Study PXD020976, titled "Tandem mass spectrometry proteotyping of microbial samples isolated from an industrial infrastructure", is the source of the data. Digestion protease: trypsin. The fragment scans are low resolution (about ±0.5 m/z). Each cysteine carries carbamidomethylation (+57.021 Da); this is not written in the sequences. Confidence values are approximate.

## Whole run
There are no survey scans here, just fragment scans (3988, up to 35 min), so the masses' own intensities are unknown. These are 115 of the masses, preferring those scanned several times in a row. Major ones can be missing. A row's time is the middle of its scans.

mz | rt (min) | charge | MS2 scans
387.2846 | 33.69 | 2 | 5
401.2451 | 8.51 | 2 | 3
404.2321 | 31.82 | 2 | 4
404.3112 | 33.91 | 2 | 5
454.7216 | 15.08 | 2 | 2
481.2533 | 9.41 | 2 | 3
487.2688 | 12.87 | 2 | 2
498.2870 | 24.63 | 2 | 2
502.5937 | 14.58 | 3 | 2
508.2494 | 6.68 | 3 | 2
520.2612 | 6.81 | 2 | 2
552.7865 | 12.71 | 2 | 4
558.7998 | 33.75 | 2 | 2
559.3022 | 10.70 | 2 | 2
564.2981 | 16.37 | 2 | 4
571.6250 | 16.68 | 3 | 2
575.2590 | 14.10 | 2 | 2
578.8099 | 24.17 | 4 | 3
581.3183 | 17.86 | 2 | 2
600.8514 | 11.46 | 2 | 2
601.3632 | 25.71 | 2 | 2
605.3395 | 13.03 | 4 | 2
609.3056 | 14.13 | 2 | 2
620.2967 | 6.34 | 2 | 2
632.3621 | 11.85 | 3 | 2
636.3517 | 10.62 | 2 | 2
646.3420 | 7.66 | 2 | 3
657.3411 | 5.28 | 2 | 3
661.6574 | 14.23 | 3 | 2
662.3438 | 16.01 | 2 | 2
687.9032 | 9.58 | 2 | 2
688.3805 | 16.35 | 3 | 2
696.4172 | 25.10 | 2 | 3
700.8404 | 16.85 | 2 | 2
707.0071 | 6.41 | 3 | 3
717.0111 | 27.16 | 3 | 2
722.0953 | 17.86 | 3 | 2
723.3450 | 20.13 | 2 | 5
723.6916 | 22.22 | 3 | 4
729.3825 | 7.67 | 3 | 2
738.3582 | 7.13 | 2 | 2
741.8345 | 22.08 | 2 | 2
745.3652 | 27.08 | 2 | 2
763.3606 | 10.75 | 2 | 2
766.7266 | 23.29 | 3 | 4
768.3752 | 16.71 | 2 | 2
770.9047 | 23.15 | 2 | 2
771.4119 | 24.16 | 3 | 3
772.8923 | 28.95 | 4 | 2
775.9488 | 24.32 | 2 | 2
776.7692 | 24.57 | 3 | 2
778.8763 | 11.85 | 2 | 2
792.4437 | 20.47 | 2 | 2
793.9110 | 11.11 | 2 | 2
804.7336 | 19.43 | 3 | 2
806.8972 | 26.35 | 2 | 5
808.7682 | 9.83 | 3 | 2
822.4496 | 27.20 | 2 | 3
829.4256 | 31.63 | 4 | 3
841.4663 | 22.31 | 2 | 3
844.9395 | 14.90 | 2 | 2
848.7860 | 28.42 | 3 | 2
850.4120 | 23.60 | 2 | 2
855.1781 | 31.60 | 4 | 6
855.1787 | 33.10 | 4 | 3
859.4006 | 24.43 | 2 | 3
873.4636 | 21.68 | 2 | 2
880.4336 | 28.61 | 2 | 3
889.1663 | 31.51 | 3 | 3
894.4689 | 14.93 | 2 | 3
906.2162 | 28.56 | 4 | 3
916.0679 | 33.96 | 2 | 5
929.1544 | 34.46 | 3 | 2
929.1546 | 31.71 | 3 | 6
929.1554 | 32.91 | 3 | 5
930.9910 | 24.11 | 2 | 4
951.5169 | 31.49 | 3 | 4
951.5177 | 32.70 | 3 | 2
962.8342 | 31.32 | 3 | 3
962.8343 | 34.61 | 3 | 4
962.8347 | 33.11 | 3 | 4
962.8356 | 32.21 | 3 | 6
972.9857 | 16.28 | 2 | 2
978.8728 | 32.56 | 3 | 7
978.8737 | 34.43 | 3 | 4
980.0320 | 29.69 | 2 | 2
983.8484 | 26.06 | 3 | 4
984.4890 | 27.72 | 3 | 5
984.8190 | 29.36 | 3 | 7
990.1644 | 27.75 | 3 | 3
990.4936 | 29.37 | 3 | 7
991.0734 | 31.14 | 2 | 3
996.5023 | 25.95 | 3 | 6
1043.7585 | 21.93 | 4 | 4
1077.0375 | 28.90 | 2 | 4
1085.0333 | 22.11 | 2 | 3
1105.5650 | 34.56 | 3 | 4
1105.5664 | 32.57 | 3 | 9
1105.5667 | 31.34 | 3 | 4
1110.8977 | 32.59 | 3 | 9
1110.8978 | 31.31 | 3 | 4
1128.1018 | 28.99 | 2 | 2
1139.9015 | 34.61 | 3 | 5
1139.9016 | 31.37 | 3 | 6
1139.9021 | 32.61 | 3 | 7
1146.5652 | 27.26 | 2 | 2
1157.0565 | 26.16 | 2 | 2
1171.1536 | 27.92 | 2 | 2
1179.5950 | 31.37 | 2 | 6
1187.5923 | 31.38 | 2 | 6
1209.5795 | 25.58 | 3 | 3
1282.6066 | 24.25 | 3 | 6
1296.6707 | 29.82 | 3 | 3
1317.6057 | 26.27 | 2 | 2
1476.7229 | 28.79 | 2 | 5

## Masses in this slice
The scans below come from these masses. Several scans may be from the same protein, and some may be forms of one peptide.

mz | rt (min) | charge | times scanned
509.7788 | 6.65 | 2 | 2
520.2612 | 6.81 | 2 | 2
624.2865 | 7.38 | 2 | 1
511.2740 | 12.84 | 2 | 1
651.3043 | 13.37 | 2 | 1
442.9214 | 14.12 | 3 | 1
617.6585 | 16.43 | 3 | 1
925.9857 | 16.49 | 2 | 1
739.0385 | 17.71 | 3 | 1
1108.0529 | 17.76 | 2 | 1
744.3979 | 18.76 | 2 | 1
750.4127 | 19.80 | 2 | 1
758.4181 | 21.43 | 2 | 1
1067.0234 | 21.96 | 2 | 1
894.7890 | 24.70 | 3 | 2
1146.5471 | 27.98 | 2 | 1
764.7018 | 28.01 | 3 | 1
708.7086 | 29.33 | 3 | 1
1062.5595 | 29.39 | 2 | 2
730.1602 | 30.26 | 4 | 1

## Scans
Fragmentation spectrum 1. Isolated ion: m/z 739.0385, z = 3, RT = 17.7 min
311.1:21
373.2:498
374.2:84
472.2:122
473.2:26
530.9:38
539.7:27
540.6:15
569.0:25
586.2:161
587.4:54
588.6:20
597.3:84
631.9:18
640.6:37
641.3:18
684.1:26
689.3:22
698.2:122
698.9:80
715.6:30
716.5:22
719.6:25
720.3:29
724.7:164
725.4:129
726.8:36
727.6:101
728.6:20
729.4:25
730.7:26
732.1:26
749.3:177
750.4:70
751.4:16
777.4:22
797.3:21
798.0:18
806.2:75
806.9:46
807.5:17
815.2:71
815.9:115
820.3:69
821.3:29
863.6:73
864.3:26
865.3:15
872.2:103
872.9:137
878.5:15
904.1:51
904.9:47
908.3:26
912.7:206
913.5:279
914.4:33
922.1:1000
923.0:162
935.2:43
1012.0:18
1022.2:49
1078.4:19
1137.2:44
What each peak is: 373.2 -> y3 | 374.2 -> y3 13C | 472.2 -> y4 | 473.2 -> y4 13C | 539.7 -> b10++ | 586.2 -> y5 | 587.4 -> y5 13C | 597.3 -> b11++ | 698.2 -> b13++ | 724.7 -> b14-H2O++ | 749.3 -> y6 | 750.4 -> y6 13C | 777.4 -> b7 | 815.9 -> b15++ | 820.3 -> y7 | 821.3 -> y7 13C | 872.2 -> b16++ | 878.5 -> b8 | 922.1 -> b17++
Hits: {"VGLEHLQTSIDSDAYNVPTR": "99%"}
Protein: TonB-dependent receptor (GJQ57_10025, A0A7X2HM33, Ralstonia pickettii)

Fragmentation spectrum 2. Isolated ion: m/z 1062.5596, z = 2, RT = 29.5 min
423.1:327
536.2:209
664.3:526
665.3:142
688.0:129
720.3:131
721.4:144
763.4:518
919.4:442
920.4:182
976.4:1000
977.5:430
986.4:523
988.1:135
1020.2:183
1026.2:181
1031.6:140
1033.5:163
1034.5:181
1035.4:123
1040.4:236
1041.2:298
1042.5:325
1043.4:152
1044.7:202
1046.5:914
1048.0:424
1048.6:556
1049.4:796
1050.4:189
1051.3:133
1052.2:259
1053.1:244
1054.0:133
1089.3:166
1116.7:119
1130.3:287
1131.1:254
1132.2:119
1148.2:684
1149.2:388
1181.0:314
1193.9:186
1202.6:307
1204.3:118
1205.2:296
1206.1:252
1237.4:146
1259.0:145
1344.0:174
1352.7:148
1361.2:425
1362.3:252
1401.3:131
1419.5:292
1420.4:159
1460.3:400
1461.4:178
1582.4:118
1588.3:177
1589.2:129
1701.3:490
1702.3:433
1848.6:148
What each peak is: 423.1 -> y3 | 536.2 -> y4 | 664.3 -> y5 | 665.3 -> y5 13C | 763.4 -> y6 | 919.4 -> y8 | 920.4 -> y8 13C | 976.4 -> y9 | 977.5 -> y9 13C | 1089.3 -> y10 | 1130.3 -> b12-H2O | 1131.1 -> b12-H2O 13C | 1205.2 -> b13 | 1206.1 -> b13 13C | 1419.5 -> y14 | 1420.4 -> y14 13C
Hits: {"GNVSALYGSDAIGGVVQIFTR": "99%"}
Protein: TonB-dependent receptor (GJQ57_10025, A0A7X2HM33, Ralstonia pickettii)

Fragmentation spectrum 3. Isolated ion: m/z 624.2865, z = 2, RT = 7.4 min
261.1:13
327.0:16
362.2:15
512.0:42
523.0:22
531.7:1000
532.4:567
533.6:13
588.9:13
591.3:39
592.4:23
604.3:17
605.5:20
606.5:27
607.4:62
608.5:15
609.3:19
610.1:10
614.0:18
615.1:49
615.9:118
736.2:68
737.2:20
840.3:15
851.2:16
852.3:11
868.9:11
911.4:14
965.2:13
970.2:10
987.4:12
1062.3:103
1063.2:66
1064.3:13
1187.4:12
What each peak is: 512.0 -> b5 | 531.7 -> y9++ | 615.1 -> p-H2O++ | 615.9 -> p-NH3++ | 736.2 -> y6 | 737.2 -> y6 13C | 1062.3 -> y9 | 1063.2 -> y9 13C
Hits: {"ANPNDNPYTNK": "99%"}
Protein: TonB-dependent receptor (GJQ57_10025, A0A7X2HM33, Ralstonia pickettii)

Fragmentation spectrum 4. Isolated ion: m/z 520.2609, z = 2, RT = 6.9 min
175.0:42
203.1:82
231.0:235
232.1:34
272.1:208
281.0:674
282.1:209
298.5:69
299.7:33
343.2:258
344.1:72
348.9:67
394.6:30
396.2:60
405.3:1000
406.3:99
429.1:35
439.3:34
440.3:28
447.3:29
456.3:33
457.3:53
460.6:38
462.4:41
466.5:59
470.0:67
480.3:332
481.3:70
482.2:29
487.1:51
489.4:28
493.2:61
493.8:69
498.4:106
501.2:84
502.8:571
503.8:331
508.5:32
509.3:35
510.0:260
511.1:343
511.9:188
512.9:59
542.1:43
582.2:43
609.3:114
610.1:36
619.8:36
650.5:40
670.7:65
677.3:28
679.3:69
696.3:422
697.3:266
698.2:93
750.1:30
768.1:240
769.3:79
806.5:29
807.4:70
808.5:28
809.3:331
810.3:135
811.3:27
What each peak is: 175.0 -> y1 | 203.1 -> a2 | 231.0 -> b2 | 272.1 -> y2 | 343.2 -> y3 | 405.3 -> y7++ | 480.3 -> y4 | 481.3 -> y4 13C | 511.1 -> p-H2O++ | 609.3 -> y5 | 610.1 -> y5 13C | 696.3 -> y6 | 697.3 -> b6 | 698.2 -> b6 13C | 809.3 -> y7 | 810.3 -> y7 13C
Hits: {"TELSEHAPR": "99%"}
Protein: Polyribonucleotide nucleotidyltransferase (pnp, B2U7R6, Ralstonia pickettii)

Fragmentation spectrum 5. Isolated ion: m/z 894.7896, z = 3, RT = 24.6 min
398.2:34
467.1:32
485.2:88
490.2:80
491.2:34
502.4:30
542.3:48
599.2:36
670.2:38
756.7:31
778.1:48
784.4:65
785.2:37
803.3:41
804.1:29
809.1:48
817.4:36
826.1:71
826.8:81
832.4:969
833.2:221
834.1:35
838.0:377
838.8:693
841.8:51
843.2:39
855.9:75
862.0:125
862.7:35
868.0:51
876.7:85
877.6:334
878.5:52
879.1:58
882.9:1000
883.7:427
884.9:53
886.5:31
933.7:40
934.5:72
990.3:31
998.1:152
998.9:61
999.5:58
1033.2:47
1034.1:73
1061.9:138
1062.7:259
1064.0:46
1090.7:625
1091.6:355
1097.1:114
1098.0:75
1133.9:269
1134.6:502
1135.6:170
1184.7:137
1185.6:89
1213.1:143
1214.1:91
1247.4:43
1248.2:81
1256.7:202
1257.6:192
What each peak is: 398.2 -> b5-H2O | 485.2 -> b6-H2O or y4-NH3 | 502.4 -> y4 | 542.3 -> b7-H2O | 599.2 -> b8-H2O | 670.2 -> b9-H2O | 778.1 -> y13++ | 862.0 -> y25+++ | 877.6 -> y15++ | 998.1 -> y17++ | 1061.9 -> y19++ | 1090.7 -> y20++ | 1134.6 -> y21++ | 1184.7 -> y22++ | 1213.1 -> y23++ | 1256.7 -> y24++
Hits: {"VASGTSGGAQIAQLMSDQIDHIEVVR": "99%"}
Protein: TonB-dependent receptor (GJQ57_10025, A0A7X2HM33, Ralstonia pickettii)

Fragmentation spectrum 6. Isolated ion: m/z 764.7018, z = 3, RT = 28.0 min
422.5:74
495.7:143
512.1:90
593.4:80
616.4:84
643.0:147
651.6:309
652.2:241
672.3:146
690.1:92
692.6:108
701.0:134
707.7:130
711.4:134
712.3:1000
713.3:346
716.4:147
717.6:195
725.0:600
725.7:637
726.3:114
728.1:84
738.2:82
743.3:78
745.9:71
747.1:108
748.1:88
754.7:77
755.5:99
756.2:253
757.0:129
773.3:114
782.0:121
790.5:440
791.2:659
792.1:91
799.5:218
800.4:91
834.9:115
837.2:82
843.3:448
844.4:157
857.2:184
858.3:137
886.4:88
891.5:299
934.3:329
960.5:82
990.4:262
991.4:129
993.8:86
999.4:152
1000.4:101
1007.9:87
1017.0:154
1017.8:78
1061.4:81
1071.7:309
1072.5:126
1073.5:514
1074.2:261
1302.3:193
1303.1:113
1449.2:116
What each peak is: 422.5 -> y7++ | 495.7 -> y8++ | 616.4 -> b10++ | 651.6 -> b11++ | 712.3 -> y6 | 713.3 -> y6 13C | 716.4 -> b12-H2O++ | 725.7 -> b12++ | 791.2 -> b13++ | 843.3 -> y7 | 844.4 -> y7 13C | 960.5 -> b16++ | 990.4 -> y8 | 991.4 -> y8 13C | 1007.9 -> b17-H2O++ | 1061.4 -> y9 | 1073.5 -> b18++ | 1302.3 -> b11 | 1303.1 -> b11 13C
Hits: {"NQTASWQNDWAFMPNQLLK": "60%", "something else": "40%"}
Protein: TonB-dependent receptor (GJQ57_10025, A0A7X2HM33, Ralstonia pickettii), if the peptide is right

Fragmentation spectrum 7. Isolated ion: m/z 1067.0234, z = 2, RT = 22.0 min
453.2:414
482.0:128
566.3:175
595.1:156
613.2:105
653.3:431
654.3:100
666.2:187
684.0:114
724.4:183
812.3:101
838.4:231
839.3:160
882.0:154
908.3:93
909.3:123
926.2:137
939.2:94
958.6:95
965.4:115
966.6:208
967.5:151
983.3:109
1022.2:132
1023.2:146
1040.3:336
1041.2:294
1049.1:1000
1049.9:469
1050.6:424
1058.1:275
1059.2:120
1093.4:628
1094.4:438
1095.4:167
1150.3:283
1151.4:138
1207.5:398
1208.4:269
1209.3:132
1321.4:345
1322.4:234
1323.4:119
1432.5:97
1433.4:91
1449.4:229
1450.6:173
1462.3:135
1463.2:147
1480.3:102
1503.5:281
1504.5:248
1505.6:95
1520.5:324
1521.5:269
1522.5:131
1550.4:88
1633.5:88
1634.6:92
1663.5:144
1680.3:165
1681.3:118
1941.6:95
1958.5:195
What each peak is: 453.2 -> y3 | 482.0 -> b5-H2O | 566.3 -> y4 | 595.1 -> b6-H2O | 613.2 -> b6 | 653.3 -> y5 | 654.3 -> y5 13C | 666.2 -> b7-H2O | 684.0 -> b7 | 724.4 -> y6 | 812.3 -> b8 | 838.4 -> y7 | 839.3 -> y7 13C | 882.0 -> y17++ | 908.3 -> b9-H2O | 909.3 -> b9-NH3 | 926.2 -> b9 | 939.2 -> y8 | 965.4 -> b10-H2O | 983.3 -> b10 | 1022.2 -> b11-H2O | 1023.2 -> b11-NH3 | 1040.3 -> b11 | 1058.1 -> p-H2O++ | 1093.4 -> y10 | 1094.4 -> y10 13C | 1150.3 -> y11 | 1151.4 -> y11 13C | 1207.5 -> y12 | 1208.4 -> y12 13C | 1321.4 -> y13 | 1322.4 -> y13 13C | 1432.5 -> y14-NH3 | 1433.4 -> y14-NH3 13C | 1449.4 -> y14 | 1450.6 -> y14 13C | 1503.5 -> y15-NH3 | 1504.5 -> y15-NH3 13C | 1520.5 -> y15 | 1521.5 -> y15 13C | 1633.5 -> y16 | 1634.6 -> y16 13C
Hits: {"EAGIEIAQNGGPGTNASLFMR": "99%"}
Protein: TonB-dependent receptor (GJQ57_10025, A0A7X2HM33, Ralstonia pickettii)

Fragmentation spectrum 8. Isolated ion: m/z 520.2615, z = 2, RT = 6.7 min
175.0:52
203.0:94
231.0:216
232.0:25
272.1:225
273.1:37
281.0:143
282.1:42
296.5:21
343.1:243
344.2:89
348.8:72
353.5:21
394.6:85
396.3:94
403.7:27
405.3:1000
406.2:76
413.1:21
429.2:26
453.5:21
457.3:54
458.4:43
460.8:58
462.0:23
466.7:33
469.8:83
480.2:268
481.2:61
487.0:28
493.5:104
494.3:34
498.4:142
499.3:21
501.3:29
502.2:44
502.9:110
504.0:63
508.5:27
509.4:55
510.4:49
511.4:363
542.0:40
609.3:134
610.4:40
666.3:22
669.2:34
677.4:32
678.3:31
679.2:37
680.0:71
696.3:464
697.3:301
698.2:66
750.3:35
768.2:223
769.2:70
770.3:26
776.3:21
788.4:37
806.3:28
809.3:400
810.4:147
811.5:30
Same precursor as scan 4 and at about the same time. Shared peaks include that scan's y1, y2, y3, y4, y5, y6, y7 and y7++.
What each peak is: 175.0 -> y1 | 203.0 -> a2 | 231.0 -> b2 | 272.1 -> y2 | 343.1 -> y3 | 396.3 -> y7-H2O++ | 405.3 -> y7++ | 413.1 -> b4-H2O | 469.8 -> y8++ | 480.2 -> y4 | 481.2 -> y4 13C | 511.4 -> p-H2O++ | 609.3 -> y5 | 610.4 -> y5 13C | 696.3 -> y6 | 750.3 -> b7-H2O | 768.2 -> b7 | 769.2 -> b7 13C | 809.3 -> y7 | 810.4 -> y7 13C
Hits: {"TELSEHAPR": "99%"}
Protein: Polyribonucleotide nucleotidyltransferase (pnp, B2U7R6, Ralstonia pickettii)

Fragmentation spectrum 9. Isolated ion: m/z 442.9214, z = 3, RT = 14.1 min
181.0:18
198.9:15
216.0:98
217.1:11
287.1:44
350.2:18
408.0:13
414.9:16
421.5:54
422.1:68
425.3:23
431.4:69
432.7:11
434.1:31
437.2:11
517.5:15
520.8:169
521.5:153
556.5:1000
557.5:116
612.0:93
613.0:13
What each peak is: 216.0 -> b2 | 287.1 -> b3 | 520.8 -> y9++ | 556.5 -> y10++
Hits: {"SQAPDAVTLLRR": "90%"}
Protein: TonB-dependent receptor (GJQ57_10025, A0A7X2HM33, Ralstonia pickettii)

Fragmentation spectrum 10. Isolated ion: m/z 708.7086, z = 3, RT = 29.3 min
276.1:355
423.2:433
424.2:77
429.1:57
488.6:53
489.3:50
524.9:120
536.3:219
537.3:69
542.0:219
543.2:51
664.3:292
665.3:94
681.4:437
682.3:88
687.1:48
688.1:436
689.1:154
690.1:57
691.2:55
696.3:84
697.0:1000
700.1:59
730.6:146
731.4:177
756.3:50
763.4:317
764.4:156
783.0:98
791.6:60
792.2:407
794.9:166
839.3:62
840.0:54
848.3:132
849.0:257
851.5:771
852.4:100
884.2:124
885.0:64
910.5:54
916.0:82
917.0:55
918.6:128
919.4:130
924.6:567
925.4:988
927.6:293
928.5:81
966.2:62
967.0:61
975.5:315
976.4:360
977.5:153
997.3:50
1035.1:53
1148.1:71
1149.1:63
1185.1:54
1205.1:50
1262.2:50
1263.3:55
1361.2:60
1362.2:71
The same neutral mass as scan 2, at another charge and at about the same time. Recurring here: that scan's y3, y4, y5, y6, y8 and y9.
What each peak is: 276.1 -> y2 | 423.2 -> y3 | 424.2 -> y3 13C | 429.1 -> b5 | 488.6 -> y9++ | 536.3 -> y4 | 537.3 -> y4 13C | 542.0 -> b6 | 543.2 -> b6 13C | 664.3 -> y5 | 665.3 -> y5 13C | 681.4 -> b15++ | 731.4 -> b16++ | 763.4 -> y6 | 764.4 -> y6 13C | 783.0 -> y15-H2O++ | 792.2 -> y15++ | 794.9 -> b17++ | 848.3 -> y16++ | 851.5 -> b18++ | 884.2 -> y17++ | 916.0 -> b19-H2O++ | 918.6 -> y18-H2O++ | 919.4 -> y8 | 925.4 -> b19++ | 927.6 -> y18++ | 975.5 -> b20++ | 976.4 -> y9 | 977.5 -> y9 13C
Hits: {"GNVSALYGSDAIGGVVQIFTR": "99%"}
Protein: TonB-dependent receptor (GJQ57_10025, A0A7X2HM33, Ralstonia pickettii)

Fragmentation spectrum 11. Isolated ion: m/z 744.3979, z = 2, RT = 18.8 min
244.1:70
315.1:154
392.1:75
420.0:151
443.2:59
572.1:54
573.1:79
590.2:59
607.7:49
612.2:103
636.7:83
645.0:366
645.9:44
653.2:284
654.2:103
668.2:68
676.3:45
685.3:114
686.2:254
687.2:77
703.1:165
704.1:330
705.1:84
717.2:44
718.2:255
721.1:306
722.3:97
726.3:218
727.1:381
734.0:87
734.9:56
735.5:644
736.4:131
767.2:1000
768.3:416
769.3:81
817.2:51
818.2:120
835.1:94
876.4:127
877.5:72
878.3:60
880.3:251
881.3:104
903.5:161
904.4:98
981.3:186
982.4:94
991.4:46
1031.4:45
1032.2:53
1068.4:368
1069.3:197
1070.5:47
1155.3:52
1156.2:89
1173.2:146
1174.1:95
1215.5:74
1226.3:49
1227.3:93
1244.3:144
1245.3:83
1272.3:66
What each peak is: 244.1 -> y2 | 315.1 -> y3 | 392.1 -> a4 | 420.0 -> b4 | 443.2 -> y4 | 590.2 -> b6-H2O | 636.7 -> y12++ | 653.2 -> y6 | 654.2 -> y6 13C | 703.1 -> b7-H2O | 704.1 -> b7-NH3 | 705.1 -> b7-NH3 13C | 721.1 -> b7 | 735.5 -> p-H2O++ | 767.2 -> y7 | 768.3 -> y7 13C | 817.2 -> b8-H2O | 818.2 -> b8-NH3 | 835.1 -> b8 | 880.3 -> y8 | 881.3 -> y8 13C | 981.3 -> y9 | 982.4 -> y9 13C | 1068.4 -> y10 | 1069.3 -> y10 13C | 1155.3 -> b11-H2O | 1156.2 -> b11-NH3 | 1173.2 -> b11 | 1174.1 -> b11 13C | 1215.5 -> y11 | 1226.3 -> b12-H2O | 1227.3 -> b12-NH3 | 1244.3 -> b12 | 1245.3 -> b12 13C | 1272.3 -> y12
Hits: {"TNGFSTINPLQAPK": "99%"}
Protein: TonB-dependent receptor (GJQ57_10025, A0A7X2HM33, Ralstonia pickettii)

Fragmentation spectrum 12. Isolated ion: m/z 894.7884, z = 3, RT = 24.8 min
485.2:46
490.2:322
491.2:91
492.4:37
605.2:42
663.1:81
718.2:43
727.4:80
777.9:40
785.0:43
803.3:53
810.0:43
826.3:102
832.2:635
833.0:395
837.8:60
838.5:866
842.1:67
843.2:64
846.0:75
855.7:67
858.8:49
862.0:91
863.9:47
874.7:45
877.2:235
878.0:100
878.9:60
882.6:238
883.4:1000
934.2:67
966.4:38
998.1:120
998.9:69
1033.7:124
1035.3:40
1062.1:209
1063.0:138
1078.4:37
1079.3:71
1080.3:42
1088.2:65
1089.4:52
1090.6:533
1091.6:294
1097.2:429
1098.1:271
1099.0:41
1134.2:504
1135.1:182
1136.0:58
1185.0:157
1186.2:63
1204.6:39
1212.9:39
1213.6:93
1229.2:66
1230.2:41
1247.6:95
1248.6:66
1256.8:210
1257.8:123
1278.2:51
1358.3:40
Same precursor as scan 5 and at about the same time. The peaks in common include that scan's y17++, y19++, y20++, y21++, y22++, y23++, y24++ and y25+++.
What each peak is: 777.9 -> y13++ | 838.5 -> y24+++ | 842.1 -> y14++ | 862.0 -> y25+++ | 877.2 -> y15++ | 934.2 -> y16++ | 998.1 -> y17++ | 1033.7 -> y18++ | 1062.1 -> y19++ | 1090.6 -> y20++ | 1134.2 -> y21++ | 1185.0 -> y22++ | 1213.6 -> y23++ | 1247.6 -> y24-H2O++ | 1256.8 -> y24++
Hits: {"VASGTSGGAQIAQLMSDQIDHIEVVR": "99%"}
Protein: TonB-dependent receptor (GJQ57_10025, A0A7X2HM33, Ralstonia pickettii)

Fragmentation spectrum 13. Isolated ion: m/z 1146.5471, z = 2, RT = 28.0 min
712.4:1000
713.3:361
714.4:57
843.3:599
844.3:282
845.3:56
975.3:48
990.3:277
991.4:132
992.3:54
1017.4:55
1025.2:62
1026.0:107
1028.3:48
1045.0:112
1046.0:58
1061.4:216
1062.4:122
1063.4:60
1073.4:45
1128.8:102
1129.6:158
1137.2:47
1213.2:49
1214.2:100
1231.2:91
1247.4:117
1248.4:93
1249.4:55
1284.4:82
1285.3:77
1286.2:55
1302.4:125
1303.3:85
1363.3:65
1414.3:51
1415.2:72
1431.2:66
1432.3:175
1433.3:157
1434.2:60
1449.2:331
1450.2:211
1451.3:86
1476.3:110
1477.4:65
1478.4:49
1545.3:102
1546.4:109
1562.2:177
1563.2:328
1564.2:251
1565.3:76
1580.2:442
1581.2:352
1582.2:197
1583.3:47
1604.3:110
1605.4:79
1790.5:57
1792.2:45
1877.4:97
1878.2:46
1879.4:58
What each peak is: 712.4 -> y6 | 713.3 -> y6 13C | 843.3 -> y7 | 844.3 -> y7 13C | 990.3 -> y8 | 991.4 -> y8 13C | 1025.2 -> y17++ | 1028.3 -> b9-NH3 | 1045.0 -> b9 | 1046.0 -> b9 13C | 1061.4 -> y9 | 1062.4 -> y9 13C | 1137.2 -> p-H2O++ | 1213.2 -> b10-H2O | 1214.2 -> b10-NH3 | 1231.2 -> b10 | 1247.4 -> y10 | 1248.4 -> y10 13C | 1284.4 -> b11-H2O | 1302.4 -> b11 | 1303.3 -> b11 13C | 1431.2 -> b12-H2O | 1432.3 -> b12-NH3 | 1433.3 -> b12-NH3 13C | 1449.2 -> b12 | 1450.2 -> b12 13C | 1476.3 -> y12 | 1477.4 -> y12 13C | 1580.2 -> b13 | 1581.2 -> b13 13C | 1604.3 -> y13 | 1605.4 -> y13 13C | 1790.5 -> y14 | 1877.4 -> y15 | 1878.2 -> y15 13C
Hits: {"NQTASWQNDWAFMPNQLLK": "99%"}
Protein: TonB-dependent receptor (GJQ57_10025, A0A7X2HM33, Ralstonia pickettii)

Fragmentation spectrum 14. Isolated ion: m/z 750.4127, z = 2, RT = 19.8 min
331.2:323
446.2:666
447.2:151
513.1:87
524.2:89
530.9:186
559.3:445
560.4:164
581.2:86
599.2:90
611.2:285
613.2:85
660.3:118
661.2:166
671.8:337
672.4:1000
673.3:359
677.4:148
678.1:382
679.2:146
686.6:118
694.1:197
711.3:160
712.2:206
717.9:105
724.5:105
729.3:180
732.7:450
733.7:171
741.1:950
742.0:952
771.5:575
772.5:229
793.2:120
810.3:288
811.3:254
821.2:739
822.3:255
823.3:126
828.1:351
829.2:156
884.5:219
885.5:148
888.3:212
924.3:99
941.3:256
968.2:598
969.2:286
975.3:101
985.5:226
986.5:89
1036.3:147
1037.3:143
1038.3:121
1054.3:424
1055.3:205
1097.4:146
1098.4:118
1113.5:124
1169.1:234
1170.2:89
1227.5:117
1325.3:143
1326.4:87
What each peak is: 331.2 -> y3 | 446.2 -> y4 | 447.2 -> y4 13C | 559.3 -> y5 | 560.4 -> y5 13C | 599.2 -> b7-NH3 | 672.4 -> y6 | 673.3 -> y6 13C | 686.6 -> y13++ | 711.3 -> b8-H2O | 712.2 -> b8-NH3 | 729.3 -> b8 | 741.1 -> p-H2O++ | 771.5 -> y7 | 772.5 -> y7 13C | 810.3 -> b9-H2O | 828.1 -> b9 | 829.2 -> b9 13C | 884.5 -> y8 | 885.5 -> y8 13C | 924.3 -> b10-NH3 | 941.3 -> b10 | 985.5 -> y9 | 986.5 -> y9 13C | 1054.3 -> b11 | 1055.3 -> b11 13C | 1113.5 -> y10 | 1227.5 -> y11
Hits: {"GAGSNQTLVLIDGVR": "99%"}
Protein: TonB-dependent receptor (GJQ57_10025, A0A7X2HM33, Ralstonia pickettii)

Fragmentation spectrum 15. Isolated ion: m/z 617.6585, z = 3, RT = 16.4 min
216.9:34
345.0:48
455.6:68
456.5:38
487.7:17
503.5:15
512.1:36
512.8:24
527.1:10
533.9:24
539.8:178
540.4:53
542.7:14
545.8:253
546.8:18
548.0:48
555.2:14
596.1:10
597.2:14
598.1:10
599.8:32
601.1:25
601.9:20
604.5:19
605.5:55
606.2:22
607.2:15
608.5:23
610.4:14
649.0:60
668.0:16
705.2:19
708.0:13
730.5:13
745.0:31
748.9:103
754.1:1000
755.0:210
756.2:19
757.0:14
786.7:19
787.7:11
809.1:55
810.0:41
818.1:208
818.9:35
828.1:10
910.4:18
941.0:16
What each peak is: 216.9 -> b2 | 345.0 -> b3 | 455.6 -> y8++ | 539.8 -> y15-H2O+++ or y10-NH3++ | 545.8 -> y15+++ | 548.0 -> y10++ | 605.5 -> y11++ | 649.0 -> y12++ | 745.0 -> y14-H2O++ | 754.1 -> y14++ | 809.1 -> y15-H2O++ | 818.1 -> y15++
Hits: {"SEQPLSDALPHTTVISR": "99%"}
Protein: TonB-dependent receptor (GJQ57_10025, A0A7X2HM33, Ralstonia pickettii)

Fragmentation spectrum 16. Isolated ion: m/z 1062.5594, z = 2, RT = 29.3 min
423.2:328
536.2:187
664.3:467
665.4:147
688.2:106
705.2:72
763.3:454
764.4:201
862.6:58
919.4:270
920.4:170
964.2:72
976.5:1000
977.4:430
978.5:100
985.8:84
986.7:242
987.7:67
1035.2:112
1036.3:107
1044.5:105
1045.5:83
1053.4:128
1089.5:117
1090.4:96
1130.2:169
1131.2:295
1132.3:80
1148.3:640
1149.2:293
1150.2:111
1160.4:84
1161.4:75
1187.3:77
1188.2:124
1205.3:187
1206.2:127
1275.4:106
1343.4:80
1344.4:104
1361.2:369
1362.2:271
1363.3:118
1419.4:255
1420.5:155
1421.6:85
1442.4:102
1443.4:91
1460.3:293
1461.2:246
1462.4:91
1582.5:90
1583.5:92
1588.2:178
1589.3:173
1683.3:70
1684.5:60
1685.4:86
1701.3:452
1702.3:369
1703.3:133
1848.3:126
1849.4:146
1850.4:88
The same neutral mass as scan 10, at another charge and at about the same time. The peaks in common include that scan's y3, y4, y5, y6, y8 and y9.
What each peak is: 423.2 -> y3 | 536.2 -> y4 | 664.3 -> y5 | 665.4 -> y5 13C | 688.2 -> b7-NH3 | 705.2 -> b7 | 763.3 -> y6 | 764.4 -> y6 13C | 862.6 -> y7 | 919.4 -> y8 | 920.4 -> y8 13C | 964.2 -> b10 | 976.5 -> y9 | 977.4 -> y9 13C | 1035.2 -> b11 | 1053.4 -> p-H2O++ | 1089.5 -> y10 | 1090.4 -> y10 13C | 1148.3 -> b12 | 1149.2 -> b12 13C | 1160.4 -> y11 | 1161.4 -> y11 13C | 1187.3 -> b13-H2O | 1205.3 -> b13 | 1206.2 -> b13 13C | 1275.4 -> y12 | 1419.4 -> y14 | 1420.5 -> y14 13C | 1582.5 -> y15 | 1583.5 -> y15 13C
Hits: {"GNVSALYGSDAIGGVVQIFTR": "99%"}
Protein: TonB-dependent receptor (GJQ57_10025, A0A7X2HM33, Ralstonia pickettii)

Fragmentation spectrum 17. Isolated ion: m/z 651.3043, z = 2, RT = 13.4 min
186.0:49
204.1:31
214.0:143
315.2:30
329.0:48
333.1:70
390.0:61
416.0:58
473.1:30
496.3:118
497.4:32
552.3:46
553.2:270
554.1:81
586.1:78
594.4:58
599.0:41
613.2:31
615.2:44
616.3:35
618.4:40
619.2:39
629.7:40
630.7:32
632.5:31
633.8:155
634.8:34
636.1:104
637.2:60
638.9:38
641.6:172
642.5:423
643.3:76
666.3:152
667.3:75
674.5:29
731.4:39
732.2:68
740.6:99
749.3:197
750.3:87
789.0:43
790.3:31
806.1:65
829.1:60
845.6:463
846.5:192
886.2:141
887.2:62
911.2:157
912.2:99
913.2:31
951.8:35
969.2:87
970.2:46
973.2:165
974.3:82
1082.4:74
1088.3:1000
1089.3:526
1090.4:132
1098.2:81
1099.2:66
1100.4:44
What each peak is: 204.1 -> y2 | 214.0 -> b2 | 329.0 -> b3 | 333.1 -> y3 | 416.0 -> b4 | 473.1 -> b5 | 496.3 -> y4 | 497.4 -> y4 13C | 553.2 -> y5 | 554.1 -> y5 13C | 636.1 -> b6 | 642.5 -> p-H2O++ | 666.3 -> y6 | 667.3 -> y6 13C | 732.2 -> b7-NH3 | 749.3 -> b7 | 750.3 -> b7 13C | 806.1 -> b8 | 829.1 -> y7 | 886.2 -> y8 | 887.2 -> y8 13C | 969.2 -> b9 | 970.2 -> b9 13C | 973.2 -> y9 | 974.3 -> y9 13C | 1088.3 -> y10 | 1089.3 -> y10 13C | 1098.2 -> b10 | 1099.2 -> b10 13C
Hits: {"NVDSGYIGYEGK": "99%"}
Protein: TonB-dependent receptor (GJQ57_10025, A0A7X2HM33, Ralstonia pickettii)

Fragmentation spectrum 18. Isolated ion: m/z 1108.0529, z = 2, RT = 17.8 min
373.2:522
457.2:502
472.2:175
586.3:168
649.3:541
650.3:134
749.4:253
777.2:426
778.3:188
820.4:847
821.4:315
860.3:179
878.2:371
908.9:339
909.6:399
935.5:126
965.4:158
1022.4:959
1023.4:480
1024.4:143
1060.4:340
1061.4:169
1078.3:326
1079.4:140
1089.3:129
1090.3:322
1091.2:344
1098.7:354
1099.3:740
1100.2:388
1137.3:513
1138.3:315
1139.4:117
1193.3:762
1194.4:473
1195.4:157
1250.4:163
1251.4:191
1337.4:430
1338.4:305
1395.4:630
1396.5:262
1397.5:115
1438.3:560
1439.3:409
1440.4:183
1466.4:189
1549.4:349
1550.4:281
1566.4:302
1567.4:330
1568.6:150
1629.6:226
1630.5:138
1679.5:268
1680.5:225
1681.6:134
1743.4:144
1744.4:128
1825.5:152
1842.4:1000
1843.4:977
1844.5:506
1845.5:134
The same neutral mass as scan 1, at another charge and at about the same time. Recurring here: that scan's b7, b8, y3, y4, y5 and y7.
What each peak is: 373.2 -> y3 | 472.2 -> y4 | 586.3 -> y5 | 649.3 -> b6 | 650.3 -> b6 13C | 749.4 -> y6 or a7 | 777.2 -> b7 | 778.3 -> b7 13C | 820.4 -> y7 | 821.4 -> y7 13C | 860.3 -> b8-H2O | 878.2 -> b8 | 908.9 -> y16++ | 935.5 -> y8 | 965.4 -> b9 | 1022.4 -> y9 | 1023.4 -> y9 13C | 1060.4 -> b10-H2O | 1078.3 -> b10 | 1079.4 -> b10 13C | 1098.7 -> p-H2O++ | 1137.3 -> y10 | 1138.3 -> y10 13C | 1193.3 -> b11 | 1194.4 -> b11 13C | 1250.4 -> y11 | 1337.4 -> y12 | 1338.4 -> y12 13C | 1395.4 -> b13 | 1396.5 -> b13 13C | 1438.3 -> y13 | 1439.3 -> y13 13C | 1466.4 -> b14 | 1566.4 -> y14 | 1567.4 -> y14 13C | 1629.6 -> b15 | 1630.5 -> b15 13C | 1679.5 -> y15 | 1680.5 -> y15 13C | 1743.4 -> b16 | 1744.4 -> b16 13C
Hits: {"VGLEHLQTSIDSDAYNVPTR": "99%"}
Protein: TonB-dependent receptor (GJQ57_10025, A0A7X2HM33, Ralstonia pickettii)

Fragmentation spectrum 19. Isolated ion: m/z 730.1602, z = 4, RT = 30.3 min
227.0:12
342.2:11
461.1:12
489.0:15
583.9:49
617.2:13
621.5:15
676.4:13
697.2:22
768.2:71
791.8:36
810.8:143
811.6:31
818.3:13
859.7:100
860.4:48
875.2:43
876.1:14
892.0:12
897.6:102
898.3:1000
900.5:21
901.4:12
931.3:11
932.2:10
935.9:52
What each peak is: 697.2 -> y19+++ | 810.8 -> y23+++ or b23+++ | 859.7 -> y24+++ or b17-H2O++ | 875.2 -> y16++ | 898.3 -> y25+++
Hits: {"LLDFGAIVNILPGKDGLLHISEIANER": "99%"}
Protein: Polyribonucleotide nucleotidyltransferase (pnp, B2U7R6, Ralstonia pickettii)

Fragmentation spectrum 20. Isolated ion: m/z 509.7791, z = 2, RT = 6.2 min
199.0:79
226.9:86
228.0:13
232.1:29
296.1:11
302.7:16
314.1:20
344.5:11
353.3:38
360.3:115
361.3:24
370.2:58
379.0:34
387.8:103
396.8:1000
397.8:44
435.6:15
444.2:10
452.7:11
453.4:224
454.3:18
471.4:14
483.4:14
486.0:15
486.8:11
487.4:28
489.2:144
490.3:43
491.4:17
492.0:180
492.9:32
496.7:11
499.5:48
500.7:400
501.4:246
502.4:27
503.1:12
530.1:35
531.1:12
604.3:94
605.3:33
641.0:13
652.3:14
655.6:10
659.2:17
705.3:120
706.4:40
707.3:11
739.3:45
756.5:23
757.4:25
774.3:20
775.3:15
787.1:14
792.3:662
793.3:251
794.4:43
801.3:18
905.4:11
What each peak is: 199.0 -> a2 | 226.9 -> b2 | 232.1 -> y2 | 314.1 -> b3 | 353.3 -> y6++ | 360.3 -> y3 | 361.3 -> y3 13C | 387.8 -> y7-H2O++ | 396.8 -> y7++ | 453.4 -> y8++ | 489.2 -> y4 | 490.3 -> y4 13C | 500.7 -> p-H2O++ | 530.1 -> b5 | 531.1 -> b5 13C | 604.3 -> y5 | 605.3 -> y5 13C | 705.3 -> y6 | 706.4 -> y6 13C | 792.3 -> y7 | 793.3 -> y7 13C
Hits: {"LLSTDEKGR": "99%"}
Protein: Polyribonucleotide nucleotidyltransferase (pnp, B2U7R6, Ralstonia pickettii)

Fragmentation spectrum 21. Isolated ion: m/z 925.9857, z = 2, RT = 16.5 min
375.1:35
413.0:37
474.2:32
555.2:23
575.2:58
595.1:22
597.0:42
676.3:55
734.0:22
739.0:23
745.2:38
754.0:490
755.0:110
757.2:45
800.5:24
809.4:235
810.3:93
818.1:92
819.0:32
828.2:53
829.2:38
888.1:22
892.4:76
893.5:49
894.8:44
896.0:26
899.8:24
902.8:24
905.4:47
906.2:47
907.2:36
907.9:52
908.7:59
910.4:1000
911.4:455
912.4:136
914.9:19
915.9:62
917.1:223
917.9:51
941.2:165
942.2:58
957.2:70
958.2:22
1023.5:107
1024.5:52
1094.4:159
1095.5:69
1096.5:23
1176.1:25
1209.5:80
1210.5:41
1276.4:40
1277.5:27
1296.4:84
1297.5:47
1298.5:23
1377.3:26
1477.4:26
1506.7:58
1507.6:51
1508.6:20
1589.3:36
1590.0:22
What each peak is: 375.1 -> y3 | 474.2 -> y4 | 555.2 -> b5 | 575.2 -> y5 | 676.3 -> y6 | 754.0 -> y14++ | 757.2 -> b7 | 809.4 -> y15-H2O++ or y15-NH3++ | 818.1 -> y15++ | 828.2 -> b8 | 892.4 -> y8-H2O | 893.5 -> y8-H2O 13C | 910.4 -> y8 | 911.4 -> y8 13C | 917.1 -> p-H2O++ | 941.2 -> b9 | 942.2 -> b9 13C | 1023.5 -> y9 | 1024.5 -> y9 13C | 1094.4 -> y10 | 1095.5 -> y10 13C | 1209.5 -> y11 | 1210.5 -> y11 13C | 1276.4 -> b12 | 1277.5 -> b12 13C | 1296.4 -> y12 | 1297.5 -> y12 13C | 1506.7 -> y14 | 1507.6 -> y14 13C
Hits: {"SEQPLSDALPHTTVISR": "99%"}
Protein: TonB-dependent receptor (GJQ57_10025, A0A7X2HM33, Ralstonia pickettii)

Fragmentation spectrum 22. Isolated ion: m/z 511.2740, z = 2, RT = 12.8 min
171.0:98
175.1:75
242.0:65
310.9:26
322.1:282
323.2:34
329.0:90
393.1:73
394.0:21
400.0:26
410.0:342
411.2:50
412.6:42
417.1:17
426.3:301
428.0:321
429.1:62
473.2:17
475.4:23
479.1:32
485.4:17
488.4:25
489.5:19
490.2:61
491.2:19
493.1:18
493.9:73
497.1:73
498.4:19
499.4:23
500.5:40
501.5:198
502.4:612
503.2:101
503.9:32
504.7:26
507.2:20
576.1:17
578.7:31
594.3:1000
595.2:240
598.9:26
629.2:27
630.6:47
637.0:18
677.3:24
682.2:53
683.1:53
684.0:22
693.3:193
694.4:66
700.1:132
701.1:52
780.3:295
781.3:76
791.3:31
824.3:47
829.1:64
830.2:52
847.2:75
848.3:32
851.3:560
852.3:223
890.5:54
What each peak is: 171.0 -> b2 | 175.1 -> y1 | 242.0 -> b3 | 322.1 -> y2 | 329.0 -> b4 | 393.1 -> y3 | 394.0 -> y3 13C | 426.3 -> y8++ | 428.0 -> b5 | 429.1 -> b5 13C | 497.1 -> b6-H2O | 502.4 -> p-H2O++ | 507.2 -> y4 | 594.3 -> y5 | 595.2 -> y5 13C | 629.2 -> b7 | 682.2 -> b8-H2O | 683.1 -> b8-NH3 | 684.0 -> b8-NH3 13C | 693.3 -> y6 | 694.4 -> y6 13C | 780.3 -> y7 | 781.3 -> y7 13C | 851.3 -> y8 | 852.3 -> y8 13C
Hits: {"AVASVSNAFR": "99%"}
Protein: TonB-dependent receptor (GJQ57_10025, A0A7X2HM33, Ralstonia pickettii)

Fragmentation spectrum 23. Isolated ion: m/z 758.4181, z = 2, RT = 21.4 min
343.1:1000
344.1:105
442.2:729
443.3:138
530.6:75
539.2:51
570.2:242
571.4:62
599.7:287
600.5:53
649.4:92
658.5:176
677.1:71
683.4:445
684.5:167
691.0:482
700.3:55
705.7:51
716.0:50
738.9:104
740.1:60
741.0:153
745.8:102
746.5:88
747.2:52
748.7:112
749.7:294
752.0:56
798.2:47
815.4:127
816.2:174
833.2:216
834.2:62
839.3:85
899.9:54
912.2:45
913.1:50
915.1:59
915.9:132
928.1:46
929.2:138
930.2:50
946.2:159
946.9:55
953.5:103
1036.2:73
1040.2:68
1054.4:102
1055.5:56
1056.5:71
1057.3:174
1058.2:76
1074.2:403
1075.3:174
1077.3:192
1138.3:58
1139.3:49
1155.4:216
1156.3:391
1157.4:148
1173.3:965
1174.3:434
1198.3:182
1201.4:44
What each peak is: 343.1 -> y3 | 442.2 -> y4 | 443.3 -> y4 13C | 570.2 -> y5 | 571.4 -> y5 13C | 658.5 -> y12++ | 677.1 -> b6 | 683.4 -> y6 | 684.5 -> y6 13C | 815.4 -> b8-H2O | 816.2 -> b8-NH3 | 833.2 -> b8 | 834.2 -> b8 13C | 839.3 -> y8 | 929.2 -> b9-NH3 | 930.2 -> b9-NH3 13C | 946.2 -> b9 | 953.5 -> y9 | 1054.4 -> y10 | 1055.5 -> y10 13C | 1056.5 -> b10-H2O | 1057.3 -> b10-NH3 | 1058.2 -> b10-NH3 13C | 1074.2 -> b10 | 1075.3 -> b10 13C | 1155.4 -> b11-H2O | 1173.3 -> b11 | 1174.3 -> b11 13C | 1201.4 -> y11
Hits: {"SLNFTNGVLQVPAR": "99%"}
Protein: TonB-dependent receptor (GJQ57_10025, A0A7X2HM33, Ralstonia pickettii)

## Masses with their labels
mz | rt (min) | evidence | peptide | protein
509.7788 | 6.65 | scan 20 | LLSTDEKGR | pnp
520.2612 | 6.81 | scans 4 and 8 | TELSEHAPR | pnp
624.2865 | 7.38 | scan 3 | ANPNDNPYTNK | TonB-dependent receptor (A0A7X2HM33)
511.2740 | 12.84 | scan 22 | AVASVSNAFR | TonB-dependent receptor (A0A7X2HM33)
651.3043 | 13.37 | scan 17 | NVDSGYIGYEGK | TonB-dependent receptor (A0A7X2HM33)
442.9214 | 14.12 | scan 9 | SQAPDAVTLLRR | TonB-dependent receptor (A0A7X2HM33)
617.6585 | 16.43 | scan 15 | SEQPLSDALPHTTVISR | TonB-dependent receptor (A0A7X2HM33)
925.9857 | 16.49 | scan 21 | SEQPLSDALPHTTVISR | TonB-dependent receptor (A0A7X2HM33)
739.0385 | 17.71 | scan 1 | VGLEHLQTSIDSDAYNVPTR | TonB-dependent receptor (A0A7X2HM33)
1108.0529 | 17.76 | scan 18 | VGLEHLQTSIDSDAYNVPTR | TonB-dependent receptor (A0A7X2HM33)
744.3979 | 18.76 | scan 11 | TNGFSTINPLQAPK | TonB-dependent receptor (A0A7X2HM33)
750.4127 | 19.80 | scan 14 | GAGSNQTLVLIDGVR | TonB-dependent receptor (A0A7X2HM33)
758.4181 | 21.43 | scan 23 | SLNFTNGVLQVPAR | TonB-dependent receptor (A0A7X2HM33)
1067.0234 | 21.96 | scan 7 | EAGIEIAQNGGPGTNASLFMR | TonB-dependent receptor (A0A7X2HM33)
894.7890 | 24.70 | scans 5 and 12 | VASGTSGGAQIAQLMSDQIDHIEVVR | TonB-dependent receptor (A0A7X2HM33)
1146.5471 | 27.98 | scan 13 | NQTASWQNDWAFMPNQLLK | TonB-dependent receptor (A0A7X2HM33)
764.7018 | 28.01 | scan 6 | NQTASWQNDWAFMPNQLLK (uncertain) | TonB-dependent receptor (A0A7X2HM33), if the peptide is right
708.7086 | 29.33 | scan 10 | GNVSALYGSDAIGGVVQIFTR | TonB-dependent receptor (A0A7X2HM33)
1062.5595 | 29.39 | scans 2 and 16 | GNVSALYGSDAIGGVVQIFTR | TonB-dependent receptor (A0A7X2HM33)
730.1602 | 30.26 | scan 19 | LLDFGAIVNILPGKDGLLHISEIANER | pnp

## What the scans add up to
- Scans 1, 2, 3, 5, 7, 9, 10, 11, 12, 13, 14, 15, 16, 17, 18, 21, 22 and 23: 13 peptides of TonB-dependent receptor (GJQ57_10025, A0A7X2HM33, Ralstonia pickettii). These scans cover residues 45-61, 67-161, 209-233, 307-320, 325-375 and 413-422 of its 624 residues. Scan 6 may belong here too.
- Scans 4, 8, 19 and 20: 3 peptides of Polyribonucleotide nucleotidyltransferase (pnp, B2U7R6, Ralstonia pickettii). These scans cover residues 548-556, 634-660 and 678-686 of its 724 residues.